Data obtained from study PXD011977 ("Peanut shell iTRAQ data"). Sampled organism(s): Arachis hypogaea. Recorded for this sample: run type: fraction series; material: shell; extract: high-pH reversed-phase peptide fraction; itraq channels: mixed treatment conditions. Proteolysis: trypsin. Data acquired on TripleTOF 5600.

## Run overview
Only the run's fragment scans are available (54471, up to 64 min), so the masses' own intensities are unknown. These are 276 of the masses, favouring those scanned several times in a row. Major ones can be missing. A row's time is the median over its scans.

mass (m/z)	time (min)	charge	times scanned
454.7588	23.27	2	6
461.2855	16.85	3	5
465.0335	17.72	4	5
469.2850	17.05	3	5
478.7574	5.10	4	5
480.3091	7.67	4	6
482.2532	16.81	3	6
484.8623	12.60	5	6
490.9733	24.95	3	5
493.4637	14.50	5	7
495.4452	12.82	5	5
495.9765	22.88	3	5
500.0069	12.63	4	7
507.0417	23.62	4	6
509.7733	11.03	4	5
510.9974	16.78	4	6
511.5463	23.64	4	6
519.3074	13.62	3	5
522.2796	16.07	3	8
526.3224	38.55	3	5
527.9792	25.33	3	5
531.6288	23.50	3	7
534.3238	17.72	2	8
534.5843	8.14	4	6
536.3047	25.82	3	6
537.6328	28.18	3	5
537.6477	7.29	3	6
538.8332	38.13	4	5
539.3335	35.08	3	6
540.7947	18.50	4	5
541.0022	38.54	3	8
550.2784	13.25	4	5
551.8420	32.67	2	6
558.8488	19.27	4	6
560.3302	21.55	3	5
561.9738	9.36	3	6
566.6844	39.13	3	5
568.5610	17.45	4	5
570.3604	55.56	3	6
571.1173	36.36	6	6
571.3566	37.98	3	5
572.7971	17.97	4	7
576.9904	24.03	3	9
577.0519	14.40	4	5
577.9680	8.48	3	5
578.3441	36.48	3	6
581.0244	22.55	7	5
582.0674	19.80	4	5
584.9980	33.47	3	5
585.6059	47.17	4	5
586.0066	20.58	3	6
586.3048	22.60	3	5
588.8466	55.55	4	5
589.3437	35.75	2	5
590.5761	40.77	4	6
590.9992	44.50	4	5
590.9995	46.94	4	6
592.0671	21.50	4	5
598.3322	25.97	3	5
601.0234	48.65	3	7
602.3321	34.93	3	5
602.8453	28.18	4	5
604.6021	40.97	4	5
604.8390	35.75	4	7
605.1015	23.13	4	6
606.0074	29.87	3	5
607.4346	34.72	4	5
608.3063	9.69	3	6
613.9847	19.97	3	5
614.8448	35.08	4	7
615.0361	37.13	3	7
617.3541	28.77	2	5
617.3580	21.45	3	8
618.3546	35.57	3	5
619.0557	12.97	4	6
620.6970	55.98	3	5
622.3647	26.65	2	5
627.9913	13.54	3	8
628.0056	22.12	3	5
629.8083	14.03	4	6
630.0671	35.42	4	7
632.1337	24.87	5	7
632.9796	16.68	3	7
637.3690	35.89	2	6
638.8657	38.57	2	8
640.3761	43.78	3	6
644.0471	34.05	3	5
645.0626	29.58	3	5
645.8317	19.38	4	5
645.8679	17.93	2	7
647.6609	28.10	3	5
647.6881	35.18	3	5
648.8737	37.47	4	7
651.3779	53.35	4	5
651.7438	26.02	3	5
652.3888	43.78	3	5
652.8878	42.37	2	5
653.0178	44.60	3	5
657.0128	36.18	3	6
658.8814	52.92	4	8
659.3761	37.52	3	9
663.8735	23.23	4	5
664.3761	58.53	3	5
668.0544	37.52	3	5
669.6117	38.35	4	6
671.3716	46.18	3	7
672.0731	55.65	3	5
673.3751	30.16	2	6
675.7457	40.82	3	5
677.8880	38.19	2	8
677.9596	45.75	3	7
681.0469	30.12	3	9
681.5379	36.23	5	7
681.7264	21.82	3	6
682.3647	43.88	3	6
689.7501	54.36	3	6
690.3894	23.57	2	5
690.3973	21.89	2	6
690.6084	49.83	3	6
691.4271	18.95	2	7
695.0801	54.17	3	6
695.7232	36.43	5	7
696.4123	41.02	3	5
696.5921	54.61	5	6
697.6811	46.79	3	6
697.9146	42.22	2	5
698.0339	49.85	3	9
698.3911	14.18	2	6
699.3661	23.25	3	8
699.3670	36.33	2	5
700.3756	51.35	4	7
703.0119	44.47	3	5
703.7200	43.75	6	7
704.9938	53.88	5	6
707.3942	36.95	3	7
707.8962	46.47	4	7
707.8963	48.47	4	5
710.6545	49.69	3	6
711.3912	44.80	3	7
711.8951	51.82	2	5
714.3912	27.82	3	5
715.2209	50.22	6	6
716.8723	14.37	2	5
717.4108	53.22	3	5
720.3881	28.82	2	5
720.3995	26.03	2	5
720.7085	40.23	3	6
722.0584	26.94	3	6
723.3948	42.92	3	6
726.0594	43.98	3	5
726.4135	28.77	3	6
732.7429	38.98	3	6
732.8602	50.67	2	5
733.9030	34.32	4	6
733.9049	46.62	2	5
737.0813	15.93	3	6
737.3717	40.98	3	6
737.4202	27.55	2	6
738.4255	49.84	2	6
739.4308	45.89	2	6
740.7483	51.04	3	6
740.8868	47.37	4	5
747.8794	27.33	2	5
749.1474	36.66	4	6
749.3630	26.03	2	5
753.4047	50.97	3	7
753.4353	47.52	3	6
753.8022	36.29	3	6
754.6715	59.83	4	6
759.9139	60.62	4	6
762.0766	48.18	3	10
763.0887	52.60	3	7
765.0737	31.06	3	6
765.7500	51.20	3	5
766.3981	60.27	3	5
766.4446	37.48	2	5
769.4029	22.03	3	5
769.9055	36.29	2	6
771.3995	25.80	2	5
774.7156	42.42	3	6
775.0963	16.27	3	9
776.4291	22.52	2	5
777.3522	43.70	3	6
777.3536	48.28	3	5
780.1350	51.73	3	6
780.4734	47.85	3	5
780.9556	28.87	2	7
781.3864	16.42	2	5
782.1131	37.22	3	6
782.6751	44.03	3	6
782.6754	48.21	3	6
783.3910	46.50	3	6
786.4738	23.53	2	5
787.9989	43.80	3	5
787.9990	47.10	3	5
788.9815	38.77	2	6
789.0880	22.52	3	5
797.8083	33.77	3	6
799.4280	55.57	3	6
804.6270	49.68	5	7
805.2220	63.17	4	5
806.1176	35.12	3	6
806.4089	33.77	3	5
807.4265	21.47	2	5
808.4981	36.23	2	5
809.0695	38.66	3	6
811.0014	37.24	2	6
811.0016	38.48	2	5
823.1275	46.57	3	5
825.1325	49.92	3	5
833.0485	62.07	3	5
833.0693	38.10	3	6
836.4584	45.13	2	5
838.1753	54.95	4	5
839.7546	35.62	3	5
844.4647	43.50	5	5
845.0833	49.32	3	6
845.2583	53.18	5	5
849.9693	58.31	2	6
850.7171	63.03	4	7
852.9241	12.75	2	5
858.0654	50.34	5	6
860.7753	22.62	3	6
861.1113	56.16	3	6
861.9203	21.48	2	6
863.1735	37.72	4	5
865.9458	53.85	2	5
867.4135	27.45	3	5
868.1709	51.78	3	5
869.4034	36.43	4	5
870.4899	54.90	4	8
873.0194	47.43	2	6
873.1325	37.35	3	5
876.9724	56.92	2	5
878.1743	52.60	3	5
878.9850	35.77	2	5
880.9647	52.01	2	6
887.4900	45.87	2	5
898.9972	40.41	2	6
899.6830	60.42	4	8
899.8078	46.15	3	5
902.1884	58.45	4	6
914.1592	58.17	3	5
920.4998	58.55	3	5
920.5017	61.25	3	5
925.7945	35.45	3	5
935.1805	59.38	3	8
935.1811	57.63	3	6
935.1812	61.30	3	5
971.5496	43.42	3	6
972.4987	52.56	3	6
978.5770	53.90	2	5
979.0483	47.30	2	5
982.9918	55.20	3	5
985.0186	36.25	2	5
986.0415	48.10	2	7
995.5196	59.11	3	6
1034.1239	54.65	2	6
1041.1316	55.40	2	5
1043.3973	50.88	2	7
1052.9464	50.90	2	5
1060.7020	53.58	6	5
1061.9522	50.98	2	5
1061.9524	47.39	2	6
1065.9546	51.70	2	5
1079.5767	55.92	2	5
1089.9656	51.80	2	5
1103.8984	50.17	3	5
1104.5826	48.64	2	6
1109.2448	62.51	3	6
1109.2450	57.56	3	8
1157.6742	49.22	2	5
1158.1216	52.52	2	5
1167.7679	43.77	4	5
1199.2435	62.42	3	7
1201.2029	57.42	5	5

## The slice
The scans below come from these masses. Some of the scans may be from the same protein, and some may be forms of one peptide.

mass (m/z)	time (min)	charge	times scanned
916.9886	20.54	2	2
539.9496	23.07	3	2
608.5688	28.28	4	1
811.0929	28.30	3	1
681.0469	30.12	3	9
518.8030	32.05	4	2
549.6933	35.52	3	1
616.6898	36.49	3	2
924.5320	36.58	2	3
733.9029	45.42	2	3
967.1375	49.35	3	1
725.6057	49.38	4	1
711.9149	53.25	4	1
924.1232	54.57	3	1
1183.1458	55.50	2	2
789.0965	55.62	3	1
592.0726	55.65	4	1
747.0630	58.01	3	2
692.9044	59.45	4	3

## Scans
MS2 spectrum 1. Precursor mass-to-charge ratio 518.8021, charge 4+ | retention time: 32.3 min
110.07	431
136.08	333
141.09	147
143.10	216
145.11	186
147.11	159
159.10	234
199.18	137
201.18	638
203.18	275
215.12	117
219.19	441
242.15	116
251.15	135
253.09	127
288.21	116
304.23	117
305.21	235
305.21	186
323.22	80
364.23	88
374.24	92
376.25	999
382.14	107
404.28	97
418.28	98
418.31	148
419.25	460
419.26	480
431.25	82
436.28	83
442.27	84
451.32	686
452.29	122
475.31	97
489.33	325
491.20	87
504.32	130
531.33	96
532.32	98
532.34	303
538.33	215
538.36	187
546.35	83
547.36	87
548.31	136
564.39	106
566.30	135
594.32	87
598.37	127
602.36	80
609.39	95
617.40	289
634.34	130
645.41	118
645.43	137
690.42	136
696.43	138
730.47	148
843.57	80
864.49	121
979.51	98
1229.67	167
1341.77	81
Possible peptides:
* (itraq8)-ALQLLLHDEHFK(itraq8) (90%)
Peak assignments: {"451.32": "y1", "864.49": "y4", "979.51": "y5", "1229.67": "y7", "376.25": "b1", "489.33": "b2", "617.40": "b3", "730.47": "b4", "843.57": "b5", "547.36": "b7++", "382.14": "internal HDE", "110.07": "immonium H", "305.21": "tag ion"}

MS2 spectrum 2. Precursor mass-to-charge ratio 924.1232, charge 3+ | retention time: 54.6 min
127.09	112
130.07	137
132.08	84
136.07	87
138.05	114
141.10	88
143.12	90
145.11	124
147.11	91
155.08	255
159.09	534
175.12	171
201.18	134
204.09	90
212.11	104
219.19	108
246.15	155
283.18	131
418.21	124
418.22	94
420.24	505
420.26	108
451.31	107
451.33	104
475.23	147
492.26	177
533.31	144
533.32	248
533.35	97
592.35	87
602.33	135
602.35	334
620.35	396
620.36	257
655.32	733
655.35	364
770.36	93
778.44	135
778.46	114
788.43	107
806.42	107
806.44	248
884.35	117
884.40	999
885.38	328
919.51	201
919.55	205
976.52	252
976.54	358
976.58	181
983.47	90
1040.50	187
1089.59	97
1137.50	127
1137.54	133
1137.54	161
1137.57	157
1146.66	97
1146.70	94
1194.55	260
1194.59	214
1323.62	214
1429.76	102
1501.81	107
Possible peptides:
* (itraq8)-DLSWLGLGWDEGPGVGGDYGPYR (99%)
Peak assignments: {"175.12": "y1", "492.26": "y4", "655.32": "y5", "770.36": "y6", "884.40": "y8", "983.47": "y9", "1040.50": "y10", "1137.54": "y11", "1194.55": "y12", "1323.62": "y13", "420.24": "b1", "533.32": "b2", "620.35": "b3", "806.44": "b4", "919.51": "b5", "976.54": "b6", "1146.66": "b8", "418.21": "y3-NH3", "475.23": "y4-NH3", "602.35": "b3-H2O", "788.43": "b4-H2O", "1429.76": "b10-H2O", "592.35": "a3", "127.09": "internal GP-CO", "155.08": "internal GP", "212.11": "internal GPG", "136.07": "immonium Y", "159.09": "immonium W"}

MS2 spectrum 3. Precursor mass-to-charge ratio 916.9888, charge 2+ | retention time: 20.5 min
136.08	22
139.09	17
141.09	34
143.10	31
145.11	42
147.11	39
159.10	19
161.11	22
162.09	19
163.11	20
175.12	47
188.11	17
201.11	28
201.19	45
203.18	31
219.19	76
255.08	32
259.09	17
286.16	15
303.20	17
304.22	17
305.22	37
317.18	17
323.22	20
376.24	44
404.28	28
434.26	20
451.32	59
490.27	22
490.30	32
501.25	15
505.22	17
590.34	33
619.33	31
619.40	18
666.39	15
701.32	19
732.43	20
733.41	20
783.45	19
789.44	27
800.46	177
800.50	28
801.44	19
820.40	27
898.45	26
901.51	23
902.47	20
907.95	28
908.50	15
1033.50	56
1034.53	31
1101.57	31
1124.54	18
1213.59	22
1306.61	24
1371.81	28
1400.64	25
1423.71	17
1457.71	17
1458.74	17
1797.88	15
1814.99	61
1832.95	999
Possible peptides:
* (itraq8)-ANELGEDPISLSQR (99%)
Peak assignments: {"175.12": "y1", "800.46": "y7", "1101.57": "y10", "1457.71": "y13", "490.30": "b2", "619.33": "b3", "732.43": "b4", "789.44": "b5", "1033.50": "b7", "783.45": "y7-NH3", "898.45": "y8-NH3"}

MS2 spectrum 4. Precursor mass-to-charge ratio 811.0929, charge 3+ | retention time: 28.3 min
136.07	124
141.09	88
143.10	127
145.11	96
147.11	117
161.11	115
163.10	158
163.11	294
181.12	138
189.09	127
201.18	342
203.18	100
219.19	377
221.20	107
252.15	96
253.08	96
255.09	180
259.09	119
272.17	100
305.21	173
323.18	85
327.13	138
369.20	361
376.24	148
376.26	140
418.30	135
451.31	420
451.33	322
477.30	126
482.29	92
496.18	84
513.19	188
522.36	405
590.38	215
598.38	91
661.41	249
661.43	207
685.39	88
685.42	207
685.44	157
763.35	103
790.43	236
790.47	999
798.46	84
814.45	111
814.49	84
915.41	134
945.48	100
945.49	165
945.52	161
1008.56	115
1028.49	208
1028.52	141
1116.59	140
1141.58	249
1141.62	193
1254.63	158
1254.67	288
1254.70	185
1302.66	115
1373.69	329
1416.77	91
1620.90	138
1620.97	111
Possible peptides:
* (itraq8)-ATLAEPNDGEALMEYAK(itraq8) (99%)
Peak assignments: {"451.33": "y1", "522.36": "y2", "685.42": "y3", "814.45": "y4", "945.49": "y5", "1028.52": "y16++", "376.24": "b1", "477.30": "b2", "590.38": "b3", "661.41": "b4", "790.47": "b5", "1116.59": "b8", "1302.66": "b10", "1373.69": "b11", "327.13": "internal PND", "513.19": "internal PNDGE", "136.07": "immonium Y", "305.21": "tag ion"}

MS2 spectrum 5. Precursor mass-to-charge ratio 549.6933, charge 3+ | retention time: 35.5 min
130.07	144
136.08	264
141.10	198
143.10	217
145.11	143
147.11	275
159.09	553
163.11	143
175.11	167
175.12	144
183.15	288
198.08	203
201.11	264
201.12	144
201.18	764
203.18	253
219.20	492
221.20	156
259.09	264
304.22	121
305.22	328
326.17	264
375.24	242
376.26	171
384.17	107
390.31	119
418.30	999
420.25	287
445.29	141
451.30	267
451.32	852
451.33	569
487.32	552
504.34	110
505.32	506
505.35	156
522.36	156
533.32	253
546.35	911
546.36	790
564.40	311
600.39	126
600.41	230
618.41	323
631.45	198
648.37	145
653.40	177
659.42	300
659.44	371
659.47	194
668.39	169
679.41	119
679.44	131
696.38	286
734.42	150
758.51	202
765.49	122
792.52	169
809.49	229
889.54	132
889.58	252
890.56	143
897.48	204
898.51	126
Possible peptides:
* (itraq8)-IQLVPIDLK(itraq8) (99%)
Peak assignments: {"451.32": "y1", "564.40": "y2", "679.44": "y3", "792.52": "y4", "889.58": "y5", "445.29": "y5++", "418.30": "b1", "546.36": "b2", "659.44": "b3", "758.51": "b4", "390.31": "a1", "631.45": "a3", "326.17": "internal PID", "305.22": "tag ion"}

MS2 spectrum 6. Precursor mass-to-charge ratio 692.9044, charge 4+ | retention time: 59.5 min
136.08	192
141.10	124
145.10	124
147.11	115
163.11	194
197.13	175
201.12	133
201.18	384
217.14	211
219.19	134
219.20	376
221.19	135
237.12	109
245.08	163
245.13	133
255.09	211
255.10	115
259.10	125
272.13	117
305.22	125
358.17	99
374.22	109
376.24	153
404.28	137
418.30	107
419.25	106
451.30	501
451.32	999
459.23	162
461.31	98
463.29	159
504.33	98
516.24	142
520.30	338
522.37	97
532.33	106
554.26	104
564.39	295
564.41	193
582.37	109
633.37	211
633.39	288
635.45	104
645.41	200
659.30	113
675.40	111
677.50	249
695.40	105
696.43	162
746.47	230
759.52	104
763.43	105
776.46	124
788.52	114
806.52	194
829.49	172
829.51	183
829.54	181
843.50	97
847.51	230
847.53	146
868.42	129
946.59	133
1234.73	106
Possible peptides:
* (itraq8)-ASGLLTVSTGPFVDEAIELLK(itraq8) (99%)
Peak assignments: {"451.32": "y1", "564.41": "y2", "677.50": "y3", "806.52": "y4", "1234.73": "y8", "376.24": "b1", "463.29": "b2", "520.30": "b3", "633.39": "b4", "746.47": "b5", "847.51": "b6", "946.59": "b7", "788.52": "y4-H2O", "451.30": "y5-H2O++", "829.51": "b6-H2O", "459.23": "internal PFVD", "659.30": "internal PFVDEA"}

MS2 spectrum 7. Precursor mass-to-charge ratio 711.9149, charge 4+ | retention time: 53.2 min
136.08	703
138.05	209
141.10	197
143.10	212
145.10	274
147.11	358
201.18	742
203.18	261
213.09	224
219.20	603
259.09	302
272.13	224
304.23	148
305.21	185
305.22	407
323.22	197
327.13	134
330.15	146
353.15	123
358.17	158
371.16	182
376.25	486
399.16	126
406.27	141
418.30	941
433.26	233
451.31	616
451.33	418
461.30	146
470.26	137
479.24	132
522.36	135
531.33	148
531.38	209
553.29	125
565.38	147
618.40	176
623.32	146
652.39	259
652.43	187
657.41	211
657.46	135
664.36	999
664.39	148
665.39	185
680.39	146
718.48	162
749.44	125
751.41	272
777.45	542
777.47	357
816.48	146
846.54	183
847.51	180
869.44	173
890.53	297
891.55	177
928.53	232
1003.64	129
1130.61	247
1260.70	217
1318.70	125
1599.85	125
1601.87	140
Possible peptides: not identified

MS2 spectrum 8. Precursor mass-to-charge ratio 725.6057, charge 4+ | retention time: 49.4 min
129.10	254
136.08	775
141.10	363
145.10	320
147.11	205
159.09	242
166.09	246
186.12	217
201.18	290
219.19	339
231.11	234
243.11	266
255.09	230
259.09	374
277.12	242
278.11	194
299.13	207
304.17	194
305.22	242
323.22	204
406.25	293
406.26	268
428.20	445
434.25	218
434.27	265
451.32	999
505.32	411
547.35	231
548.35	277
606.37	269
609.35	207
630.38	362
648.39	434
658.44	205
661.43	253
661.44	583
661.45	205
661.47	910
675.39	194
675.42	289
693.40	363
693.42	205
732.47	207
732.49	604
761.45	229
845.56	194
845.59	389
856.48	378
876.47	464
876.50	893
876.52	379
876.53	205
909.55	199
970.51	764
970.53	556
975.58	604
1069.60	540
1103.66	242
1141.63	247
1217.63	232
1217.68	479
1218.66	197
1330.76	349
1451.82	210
Possible peptides:
* (itraq8)-TVTSYNVAPSNWQFGQTFEGSQF (90%)
Peak assignments: {"166.09": "y1", "406.26": "b1", "505.32": "b2", "606.37": "b3", "693.42": "b4", "856.48": "b5", "970.51": "b6", "1069.60": "b7", "675.39": "b4-H2O", "136.08": "immonium Y"}

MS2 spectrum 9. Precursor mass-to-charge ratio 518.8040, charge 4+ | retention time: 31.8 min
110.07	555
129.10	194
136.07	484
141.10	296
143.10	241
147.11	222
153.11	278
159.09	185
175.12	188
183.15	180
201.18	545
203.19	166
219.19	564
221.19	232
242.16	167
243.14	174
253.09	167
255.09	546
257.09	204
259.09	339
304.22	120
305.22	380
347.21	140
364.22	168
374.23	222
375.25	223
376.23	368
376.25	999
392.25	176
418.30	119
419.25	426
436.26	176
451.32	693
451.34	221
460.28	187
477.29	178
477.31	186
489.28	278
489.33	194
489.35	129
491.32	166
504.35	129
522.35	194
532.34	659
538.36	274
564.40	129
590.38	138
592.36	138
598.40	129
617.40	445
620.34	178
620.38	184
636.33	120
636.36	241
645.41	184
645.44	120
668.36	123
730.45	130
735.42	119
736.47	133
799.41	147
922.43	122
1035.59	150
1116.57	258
Possible peptides:
* (itraq8)-ALQLLLHDEHFK(itraq8) (50%)
* (itraq8)-RRYGLLGLNGC(cam)GK(itraq8) (5%)
Peak assignments for the leading candidate: {"451.32": "y1", "1116.57": "y6", "376.25": "b1", "489.33": "b2", "617.40": "b3", "538.36": "b7-H2O++", "110.07": "immonium H"}

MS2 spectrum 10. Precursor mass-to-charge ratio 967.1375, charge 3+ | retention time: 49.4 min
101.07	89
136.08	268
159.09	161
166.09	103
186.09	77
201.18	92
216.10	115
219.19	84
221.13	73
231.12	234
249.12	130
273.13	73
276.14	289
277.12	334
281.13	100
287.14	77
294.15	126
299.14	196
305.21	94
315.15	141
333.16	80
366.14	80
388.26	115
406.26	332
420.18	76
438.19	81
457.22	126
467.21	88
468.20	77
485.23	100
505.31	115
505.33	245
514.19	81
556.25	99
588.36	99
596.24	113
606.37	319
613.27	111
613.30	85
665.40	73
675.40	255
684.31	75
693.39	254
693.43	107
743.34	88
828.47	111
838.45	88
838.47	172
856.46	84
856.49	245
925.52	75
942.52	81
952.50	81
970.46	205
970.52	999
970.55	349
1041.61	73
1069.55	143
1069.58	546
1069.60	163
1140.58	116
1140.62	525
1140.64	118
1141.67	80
The same neutral mass as scan 8, in a different charge state and at about the same time. The peaks in common include scan 8's b1, b2, b3, b5, b6, b7 and y1.
Possible peptides:
* (itraq8)-TVTSYNVAPSNWQFGQTFEGSQF (99%)
Peak assignments: {"166.09": "y1", "294.15": "y2", "438.19": "y4", "406.26": "b1", "505.33": "b2", "606.37": "b3", "693.39": "b4", "856.46": "b5", "970.52": "b6", "1069.58": "b7", "1140.62": "b8", "276.14": "y2-H2O", "277.12": "y2-NH3", "420.18": "y4-H2O", "588.36": "b3-H2O", "675.40": "b4-H2O", "838.45": "b5-H2O", "952.50": "b6-H2O", "828.47": "a5", "942.52": "a6", "186.09": "internal GQ", "216.10": "internal SQ", "249.12": "internal TF", "299.14": "internal PSN", "333.16": "internal QFG", "613.27": "internal PSNWQ", "101.07": "immonium Q", "136.08": "immonium Y", "159.09": "immonium W"}

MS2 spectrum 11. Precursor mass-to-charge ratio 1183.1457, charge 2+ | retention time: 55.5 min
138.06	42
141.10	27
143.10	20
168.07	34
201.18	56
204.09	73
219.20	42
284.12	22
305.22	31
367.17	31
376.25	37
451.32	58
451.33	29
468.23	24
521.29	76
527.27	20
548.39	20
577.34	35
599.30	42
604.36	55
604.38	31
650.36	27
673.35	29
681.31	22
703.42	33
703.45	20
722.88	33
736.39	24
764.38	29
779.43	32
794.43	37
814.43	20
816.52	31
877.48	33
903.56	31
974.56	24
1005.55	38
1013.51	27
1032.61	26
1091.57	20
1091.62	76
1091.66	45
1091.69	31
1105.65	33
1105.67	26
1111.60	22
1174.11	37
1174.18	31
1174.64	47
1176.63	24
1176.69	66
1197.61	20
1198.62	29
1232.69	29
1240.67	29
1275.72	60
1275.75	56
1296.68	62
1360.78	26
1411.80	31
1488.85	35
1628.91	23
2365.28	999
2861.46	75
Possible peptides:
* (itraq8)-TDENIQQTVNVIEFLAAR (90%)
Peak assignments: {"577.34": "y5", "1232.69": "y11", "1360.78": "y12", "1488.85": "y13", "521.29": "b2", "764.38": "b4", "736.39": "y13-NH3++", "1174.11": "parent-H2O++", "1174.64": "parent-NH3++", "2365.28": "parent"}

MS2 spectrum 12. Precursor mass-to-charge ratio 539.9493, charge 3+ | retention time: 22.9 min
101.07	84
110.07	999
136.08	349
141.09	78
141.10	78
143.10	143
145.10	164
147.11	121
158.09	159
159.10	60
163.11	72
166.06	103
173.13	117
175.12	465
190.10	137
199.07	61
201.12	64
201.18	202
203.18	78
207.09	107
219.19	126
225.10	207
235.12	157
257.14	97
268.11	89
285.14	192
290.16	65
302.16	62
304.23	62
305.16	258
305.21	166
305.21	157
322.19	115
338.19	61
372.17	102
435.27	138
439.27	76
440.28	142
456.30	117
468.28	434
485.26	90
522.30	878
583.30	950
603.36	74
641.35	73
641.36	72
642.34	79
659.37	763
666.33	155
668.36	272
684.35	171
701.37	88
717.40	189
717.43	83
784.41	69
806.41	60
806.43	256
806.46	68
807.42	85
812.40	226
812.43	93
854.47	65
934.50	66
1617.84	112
Possible peptides:
* (itraq8)-YDTQFHSLFR (99%)
Peak assignments: {"175.12": "y1", "322.19": "y2", "435.27": "y3", "522.30": "y4", "659.37": "y5", "806.43": "y6", "934.50": "y7", "468.28": "b1", "583.30": "b2", "684.35": "b3", "812.40": "b4", "158.09": "y1-NH3", "305.16": "y2-NH3", "641.35": "y5-H2O", "642.34": "y5-NH3", "666.33": "b3-H2O", "440.28": "a1", "1617.84": "parent", "173.13": "internal SL-CO", "201.12": "internal SL", "207.09": "internal HS-H2O", "225.10": "internal HS", "257.14": "internal FH-CO", "285.14": "internal FH", "338.19": "internal HSL", "372.17": "internal FHS", "101.07": "immonium Q", "110.07": "immonium H", "136.08": "immonium Y", "305.21": "tag ion"}

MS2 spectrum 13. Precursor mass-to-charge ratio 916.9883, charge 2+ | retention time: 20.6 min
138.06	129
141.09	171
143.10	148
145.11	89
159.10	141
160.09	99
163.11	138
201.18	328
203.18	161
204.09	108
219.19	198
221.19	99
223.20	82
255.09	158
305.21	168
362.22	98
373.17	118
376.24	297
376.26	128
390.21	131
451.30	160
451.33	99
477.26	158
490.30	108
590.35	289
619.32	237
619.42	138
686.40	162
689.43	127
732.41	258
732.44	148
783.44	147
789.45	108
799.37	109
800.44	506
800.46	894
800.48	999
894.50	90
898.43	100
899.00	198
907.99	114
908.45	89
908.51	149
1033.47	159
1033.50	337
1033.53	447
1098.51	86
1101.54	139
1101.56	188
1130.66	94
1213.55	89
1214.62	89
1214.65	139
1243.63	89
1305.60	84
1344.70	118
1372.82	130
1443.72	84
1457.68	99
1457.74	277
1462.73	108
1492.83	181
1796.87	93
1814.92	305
Same precursor as scan 3 and at about the same time. Recurring here: scan 3's b2, b3, b4, b5, b7, y7, y10 and y13.
Possible peptides:
* (itraq8)-ANELGEDPISLSQR (99%)
Peak assignments: {"390.21": "y3", "800.46": "y7", "1101.56": "y10", "1214.65": "y11", "1457.74": "y13", "376.24": "b1", "490.30": "b2", "619.32": "b3", "732.41": "b4", "789.45": "b5", "1033.50": "b7", "1243.63": "b9", "783.44": "y7-NH3", "907.99": "parent-H2O++", "305.21": "tag ion"}

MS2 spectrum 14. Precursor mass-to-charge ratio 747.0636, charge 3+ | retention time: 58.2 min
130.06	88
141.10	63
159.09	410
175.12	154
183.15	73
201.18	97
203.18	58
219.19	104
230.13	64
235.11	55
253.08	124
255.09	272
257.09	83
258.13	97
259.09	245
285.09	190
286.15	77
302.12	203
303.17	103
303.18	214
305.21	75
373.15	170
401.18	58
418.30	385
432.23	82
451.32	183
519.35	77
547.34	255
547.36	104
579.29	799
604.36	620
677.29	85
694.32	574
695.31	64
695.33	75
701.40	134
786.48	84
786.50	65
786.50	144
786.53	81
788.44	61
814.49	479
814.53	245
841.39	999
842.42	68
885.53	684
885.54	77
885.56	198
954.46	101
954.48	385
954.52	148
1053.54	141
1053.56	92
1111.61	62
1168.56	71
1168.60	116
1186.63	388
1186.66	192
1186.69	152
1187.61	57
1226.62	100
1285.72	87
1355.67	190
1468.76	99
Possible peptides:
* (itraq8)-LEGPIAWDVLFN(deam)FEQR (99%)
Peak assignments: {"175.12": "y1", "303.18": "y2", "432.23": "y3", "579.29": "y4", "694.32": "y5", "841.39": "y6", "954.48": "y7", "1053.54": "y8", "1168.56": "y9", "418.30": "b1", "547.34": "b2", "604.36": "b3", "814.49": "b5", "885.53": "b6", "1186.63": "b8", "1285.72": "b9", "286.15": "y2-NH3", "677.29": "y5-NH3", "519.35": "a2", "786.50": "a5", "230.13": "internal AW-CO", "258.13": "internal AW", "302.12": "internal WD", "373.15": "internal AWD", "401.18": "internal WDV", "159.09": "immonium W", "305.21": "tag ion"}

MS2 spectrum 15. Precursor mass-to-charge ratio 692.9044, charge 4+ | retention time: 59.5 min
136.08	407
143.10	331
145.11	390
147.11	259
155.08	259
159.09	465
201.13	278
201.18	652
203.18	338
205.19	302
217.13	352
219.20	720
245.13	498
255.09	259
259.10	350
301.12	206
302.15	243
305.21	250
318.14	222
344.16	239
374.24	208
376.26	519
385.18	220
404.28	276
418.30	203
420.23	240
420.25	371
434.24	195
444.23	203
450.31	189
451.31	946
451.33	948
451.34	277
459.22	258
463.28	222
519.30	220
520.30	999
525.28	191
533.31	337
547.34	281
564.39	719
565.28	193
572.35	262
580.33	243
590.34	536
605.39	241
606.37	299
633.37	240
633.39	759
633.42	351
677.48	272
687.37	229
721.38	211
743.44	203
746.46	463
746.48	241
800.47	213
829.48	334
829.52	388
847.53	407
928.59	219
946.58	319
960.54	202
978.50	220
Same precursor as scan 6 and at about the same time. The peaks in common include scan 6's b2, b3, b4, b5, b6, b7, y1 and y3.
Possible peptides:
* (itraq8)-ASGLLTVSTGPFVDEAIELLK(itraq8) (90%)
Peak assignments: {"451.33": "y1", "564.39": "y2", "677.48": "y3", "463.28": "b2", "520.30": "b3", "633.39": "b4", "746.46": "b5", "847.53": "b6", "946.58": "b7", "451.31": "y5-H2O++", "829.52": "b6-H2O", "928.59": "b7-H2O", "459.22": "internal PFVD"}

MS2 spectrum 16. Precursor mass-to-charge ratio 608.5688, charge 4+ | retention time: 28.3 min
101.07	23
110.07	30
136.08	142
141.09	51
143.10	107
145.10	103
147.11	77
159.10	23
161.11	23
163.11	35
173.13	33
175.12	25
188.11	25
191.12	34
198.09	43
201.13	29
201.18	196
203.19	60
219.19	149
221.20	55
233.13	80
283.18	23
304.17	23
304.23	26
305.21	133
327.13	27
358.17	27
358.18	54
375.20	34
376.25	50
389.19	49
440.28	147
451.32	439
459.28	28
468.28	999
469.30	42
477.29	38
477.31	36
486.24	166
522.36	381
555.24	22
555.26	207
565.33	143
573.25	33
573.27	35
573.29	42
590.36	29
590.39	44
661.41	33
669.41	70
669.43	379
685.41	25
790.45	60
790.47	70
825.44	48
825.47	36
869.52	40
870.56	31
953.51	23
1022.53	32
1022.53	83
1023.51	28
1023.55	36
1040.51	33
Same neutral mass as scan 4, in a different charge state and at about the same time. Recurring here: that scan's b1, b2, b3, b4, b5, y1, y2 and y3.
Possible peptides:
* (itraq8)-ATLAEPNDGEALMEYAK(itraq8) (99%)
Peak assignments: {"451.32": "y1", "522.36": "y2", "685.41": "y3", "565.33": "y7++", "376.25": "b1", "477.29": "b2", "590.39": "b3", "661.41": "b4", "790.45": "b5", "869.52": "b6-H2O", "327.13": "internal PND", "136.08": "immonium Y", "305.21": "tag ion"}

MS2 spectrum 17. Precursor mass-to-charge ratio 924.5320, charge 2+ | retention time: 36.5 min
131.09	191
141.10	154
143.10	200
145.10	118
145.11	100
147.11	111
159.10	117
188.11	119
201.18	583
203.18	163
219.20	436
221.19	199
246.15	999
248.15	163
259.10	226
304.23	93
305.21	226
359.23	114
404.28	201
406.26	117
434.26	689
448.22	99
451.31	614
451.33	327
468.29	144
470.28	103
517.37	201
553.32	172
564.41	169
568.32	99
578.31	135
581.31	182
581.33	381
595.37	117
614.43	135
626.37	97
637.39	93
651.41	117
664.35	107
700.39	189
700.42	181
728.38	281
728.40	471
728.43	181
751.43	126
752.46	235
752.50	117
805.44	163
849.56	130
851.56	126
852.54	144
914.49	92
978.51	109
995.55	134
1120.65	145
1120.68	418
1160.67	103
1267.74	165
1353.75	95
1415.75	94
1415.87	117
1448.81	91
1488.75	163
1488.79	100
Possible peptides:
* (itraq8)-EFFPVATGLMK(itraq8) (98%)
Peak assignments: {"451.31": "y1", "752.46": "y4", "1120.68": "y8", "1267.74": "y9", "434.26": "b1", "581.33": "b2", "728.40": "b3", "995.55": "b6", "406.26": "a1", "553.32": "a2", "700.39": "a3"}

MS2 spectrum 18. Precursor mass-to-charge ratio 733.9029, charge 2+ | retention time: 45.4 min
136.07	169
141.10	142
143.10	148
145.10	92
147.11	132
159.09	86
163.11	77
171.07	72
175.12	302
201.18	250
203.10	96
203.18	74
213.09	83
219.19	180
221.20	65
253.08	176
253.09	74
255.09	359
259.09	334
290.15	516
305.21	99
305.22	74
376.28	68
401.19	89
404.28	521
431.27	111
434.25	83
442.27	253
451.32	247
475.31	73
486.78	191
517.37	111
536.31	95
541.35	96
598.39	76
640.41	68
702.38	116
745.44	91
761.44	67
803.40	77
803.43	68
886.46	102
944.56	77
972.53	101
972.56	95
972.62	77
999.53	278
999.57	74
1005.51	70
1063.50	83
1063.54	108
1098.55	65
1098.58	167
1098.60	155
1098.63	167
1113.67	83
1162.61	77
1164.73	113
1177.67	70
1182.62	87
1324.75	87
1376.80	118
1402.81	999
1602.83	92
Possible peptides:
* (itraq8)-VLM(ox)LVWDDR (99%)
Peak assignments: {"175.12": "y1", "290.15": "y2", "803.40": "y6", "1063.54": "y8", "404.28": "b1", "517.37": "b2", "1177.67": "b7", "999.53": "y8-CH4SO", "1113.67": "b7-CH4SO", "376.28": "a1", "159.09": "immonium W"}

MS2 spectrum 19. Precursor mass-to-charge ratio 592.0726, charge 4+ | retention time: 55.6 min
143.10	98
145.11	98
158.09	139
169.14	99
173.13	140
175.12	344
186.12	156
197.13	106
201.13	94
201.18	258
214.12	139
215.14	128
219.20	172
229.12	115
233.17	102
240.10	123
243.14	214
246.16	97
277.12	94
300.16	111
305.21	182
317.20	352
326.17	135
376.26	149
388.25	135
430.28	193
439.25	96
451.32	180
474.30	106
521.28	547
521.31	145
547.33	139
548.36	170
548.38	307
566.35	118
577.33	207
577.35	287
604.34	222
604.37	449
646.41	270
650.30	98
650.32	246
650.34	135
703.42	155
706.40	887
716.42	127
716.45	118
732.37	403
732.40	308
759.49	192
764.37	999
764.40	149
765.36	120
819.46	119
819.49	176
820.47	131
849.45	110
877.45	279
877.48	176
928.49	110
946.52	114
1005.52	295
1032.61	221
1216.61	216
The same neutral mass as scan 11, at another charge and at about the same time. Shared peaks include scan 11's b2, b4 and y5.
Possible peptides:
* (itraq8)-TDENIQQTVNVIEFLAAR (99%)
Peak assignments: {"175.12": "y1", "246.16": "y2", "317.20": "y3", "430.28": "y4", "577.35": "y5", "706.40": "y6", "819.49": "y7", "521.28": "b2", "650.32": "b3", "764.37": "b4", "877.45": "b5", "1005.52": "b6", "158.09": "y1-NH3", "300.16": "y3-NH3", "1216.61": "b8-H2O", "305.21": "tag ion"}

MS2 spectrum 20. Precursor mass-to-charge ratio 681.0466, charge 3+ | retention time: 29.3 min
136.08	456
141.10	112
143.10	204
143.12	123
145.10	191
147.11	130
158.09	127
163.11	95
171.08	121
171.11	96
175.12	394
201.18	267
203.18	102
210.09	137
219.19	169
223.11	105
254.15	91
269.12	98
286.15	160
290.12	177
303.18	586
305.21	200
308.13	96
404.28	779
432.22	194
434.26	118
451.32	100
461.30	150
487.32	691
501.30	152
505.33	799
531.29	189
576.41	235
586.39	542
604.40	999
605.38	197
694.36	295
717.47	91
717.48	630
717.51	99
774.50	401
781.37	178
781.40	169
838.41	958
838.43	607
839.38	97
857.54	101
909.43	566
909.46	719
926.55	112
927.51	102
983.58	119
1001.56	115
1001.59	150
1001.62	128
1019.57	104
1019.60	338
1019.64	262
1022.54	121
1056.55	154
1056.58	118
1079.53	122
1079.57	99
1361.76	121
Possible peptides: unidentified

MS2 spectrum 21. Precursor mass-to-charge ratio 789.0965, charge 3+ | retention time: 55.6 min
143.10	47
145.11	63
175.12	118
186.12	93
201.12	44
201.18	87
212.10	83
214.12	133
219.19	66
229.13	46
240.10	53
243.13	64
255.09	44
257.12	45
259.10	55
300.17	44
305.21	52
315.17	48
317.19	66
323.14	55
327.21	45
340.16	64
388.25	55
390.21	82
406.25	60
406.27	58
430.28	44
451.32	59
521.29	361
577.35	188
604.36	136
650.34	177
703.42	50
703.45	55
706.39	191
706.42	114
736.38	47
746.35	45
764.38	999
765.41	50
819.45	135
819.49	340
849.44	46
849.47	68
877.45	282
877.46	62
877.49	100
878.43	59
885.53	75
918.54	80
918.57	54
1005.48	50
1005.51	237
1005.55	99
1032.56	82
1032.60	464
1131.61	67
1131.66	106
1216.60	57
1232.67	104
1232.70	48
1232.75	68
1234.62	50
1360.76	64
Same neutral mass as scan 19, in a different charge state and at about the same time. Recurring here: that scan's b5, b6, y1, y3, y4, y5, y6 and y7.
Possible peptides:
* (itraq8)-TDENIQQTVNVIEFLAAR (99%)
Peak assignments: {"175.12": "y1", "317.19": "y3", "430.28": "y4", "577.35": "y5", "706.39": "y6", "819.49": "y7", "918.54": "y8", "1032.60": "y9", "1131.66": "y10", "1232.70": "y11", "1360.76": "y12", "521.29": "b2", "650.34": "b3", "764.38": "b4", "877.45": "b5", "1005.51": "b6", "1234.62": "b8", "229.13": "y2-NH3", "300.17": "y3-NH3", "849.47": "y15-H2O++", "746.35": "b4-H2O", "1216.60": "b8-H2O", "736.38": "a4", "186.12": "internal VN-CO", "201.12": "internal TV", "214.12": "internal VN", "257.12": "internal QQ", "315.17": "internal TVN", "305.21": "tag ion"}

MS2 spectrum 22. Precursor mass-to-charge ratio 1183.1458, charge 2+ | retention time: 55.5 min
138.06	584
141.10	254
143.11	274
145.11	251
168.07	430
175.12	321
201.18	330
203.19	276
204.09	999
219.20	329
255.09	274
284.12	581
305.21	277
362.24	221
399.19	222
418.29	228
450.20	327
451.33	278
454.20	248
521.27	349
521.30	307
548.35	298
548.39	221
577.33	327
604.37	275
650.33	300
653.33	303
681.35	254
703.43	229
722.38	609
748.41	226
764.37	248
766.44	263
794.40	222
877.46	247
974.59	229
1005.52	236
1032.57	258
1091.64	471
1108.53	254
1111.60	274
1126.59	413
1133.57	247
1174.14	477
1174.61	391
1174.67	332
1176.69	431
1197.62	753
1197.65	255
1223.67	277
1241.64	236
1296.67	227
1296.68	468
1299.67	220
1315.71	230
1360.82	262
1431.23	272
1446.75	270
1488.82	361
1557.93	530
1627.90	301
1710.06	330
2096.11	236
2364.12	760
Same precursor as scan 11 and at about the same time. Recurring here: scan 11's b2, b4 and y13.
Possible peptides:
* (itraq8)-TDENIQQTVNVIEFLAAR (90%)
Peak assignments: {"175.12": "y1", "1032.57": "y9", "1488.82": "y13", "521.30": "b2", "650.33": "b3", "764.37": "b4", "877.46": "b5", "1005.52": "b6", "1133.57": "b7", "1174.14": "parent-H2O++", "1174.61": "parent-NH3++"}

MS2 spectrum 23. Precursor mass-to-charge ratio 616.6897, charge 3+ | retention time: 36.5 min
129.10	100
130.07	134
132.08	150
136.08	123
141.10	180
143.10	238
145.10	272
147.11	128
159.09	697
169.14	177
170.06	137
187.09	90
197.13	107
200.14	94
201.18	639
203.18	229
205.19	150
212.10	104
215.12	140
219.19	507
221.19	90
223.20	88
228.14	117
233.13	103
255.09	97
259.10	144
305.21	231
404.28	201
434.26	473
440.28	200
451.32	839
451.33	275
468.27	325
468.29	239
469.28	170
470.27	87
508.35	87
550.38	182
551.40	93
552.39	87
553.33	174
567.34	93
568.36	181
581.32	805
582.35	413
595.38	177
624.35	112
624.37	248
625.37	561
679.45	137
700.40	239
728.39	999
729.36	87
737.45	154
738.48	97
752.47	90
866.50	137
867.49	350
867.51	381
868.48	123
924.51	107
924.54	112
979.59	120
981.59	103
Same neutral mass as scan 17, in a different charge state and at about the same time. The peaks in common include scan 17's b1, b2, b3, y1 and y4.
Possible peptides:
* (itraq8)-EFFPVATGLMK(itraq8) (99%)
Peak assignments: {"451.32": "y1", "582.35": "y2", "752.47": "y4", "924.54": "y6", "434.26": "b1", "581.32": "b2", "728.39": "b3", "924.51": "b5", "625.37": "y9-H2O++", "553.33": "a2", "700.40": "a3", "305.21": "tag ion"}

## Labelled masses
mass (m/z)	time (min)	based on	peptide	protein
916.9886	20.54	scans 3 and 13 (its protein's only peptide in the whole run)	(itraq8)-ANELGEDPISLSQR	cysteine--tRNA ligase (A0A444XXR1) (rests on one peptide)
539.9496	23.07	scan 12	(itraq8)-YDTQFHSLFR	plda2
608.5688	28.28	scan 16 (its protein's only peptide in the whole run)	(itraq8)-ATLAEPNDGEALMEYAK(itraq8)	Uncharacterized protein (A0A445BH91) (rests on one peptide)
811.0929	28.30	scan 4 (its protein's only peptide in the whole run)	(itraq8)-ATLAEPNDGEALMEYAK(itraq8)	Uncharacterized protein (A0A445BH91) (rests on one peptide)
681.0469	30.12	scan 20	unassigned	-
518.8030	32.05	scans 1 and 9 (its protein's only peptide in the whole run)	(itraq8)-ALQLLLHDEHFK(itraq8)	DUF7963 domain-containing protein (A0A444WQP1) (rests on one peptide)
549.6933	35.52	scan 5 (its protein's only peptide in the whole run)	(itraq8)-IQLVPIDLK(itraq8)	glutathione transferase (A0A444XTV6) (rests on one peptide)
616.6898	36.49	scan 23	(itraq8)-EFFPVATGLMK(itraq8)	Uncharacterized protein (A0A445CFV6)
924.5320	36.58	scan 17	(itraq8)-EFFPVATGLMK(itraq8)	Uncharacterized protein (A0A445CFV6)
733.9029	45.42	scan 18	(itraq8)-VLM(ox)LVWDDR	plda2
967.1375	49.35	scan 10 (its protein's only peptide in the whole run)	(itraq8)-TVTSYNVAPSNWQFGQTFEGSQF	Expansin (A0A444X4S5) (rests on one peptide)
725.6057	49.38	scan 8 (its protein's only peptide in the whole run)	(itraq8)-TVTSYNVAPSNWQFGQTFEGSQF	Expansin (A0A444X4S5) (rests on one peptide)
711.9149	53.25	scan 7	unassigned	-
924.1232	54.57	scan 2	(itraq8)-DLSWLGLGWDEGPGVGGDYGPYR	Glutamate--tRNA ligase, chloroplastic/mitochondrial (A0A444XEB9)
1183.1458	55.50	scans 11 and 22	(itraq8)-TDENIQQTVNVIEFLAAR	Uncharacterized protein (A0A445CFV6)
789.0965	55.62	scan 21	(itraq8)-TDENIQQTVNVIEFLAAR	Uncharacterized protein (A0A445CFV6)
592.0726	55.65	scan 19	(itraq8)-TDENIQQTVNVIEFLAAR	Uncharacterized protein (A0A445CFV6)
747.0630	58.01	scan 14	(itraq8)-LEGPIAWDVLFN(deam)FEQR	plda2
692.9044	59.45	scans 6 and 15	(itraq8)-ASGLLTVSTGPFVDEAIELLK(itraq8)	Glutamate--tRNA ligase, chloroplastic/mitochondrial (A0A444XEB9)

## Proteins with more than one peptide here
- Scans 2, 6 and 15: 2 peptides of Glutamate--tRNA ligase, chloroplastic/mitochondrial (Ahy_B09g095484, A0A444XEB9). These scans cover residues 116-138 and 398-418 of its 573 residues.
- Scans 11, 17, 19, 21, 22 and 23: 2 peptides of Uncharacterized protein (Ahy_A07g036323, A0A445CFV6). These scans cover residues 311-328 and 387-397 of its 505 residues.
- Scans 12, 14 and 18: 3 peptides of Phospholipase D (plda2, Q2HWT8). These scans cover residues 266-274, 364-373 and 409-424 of its 807 residues.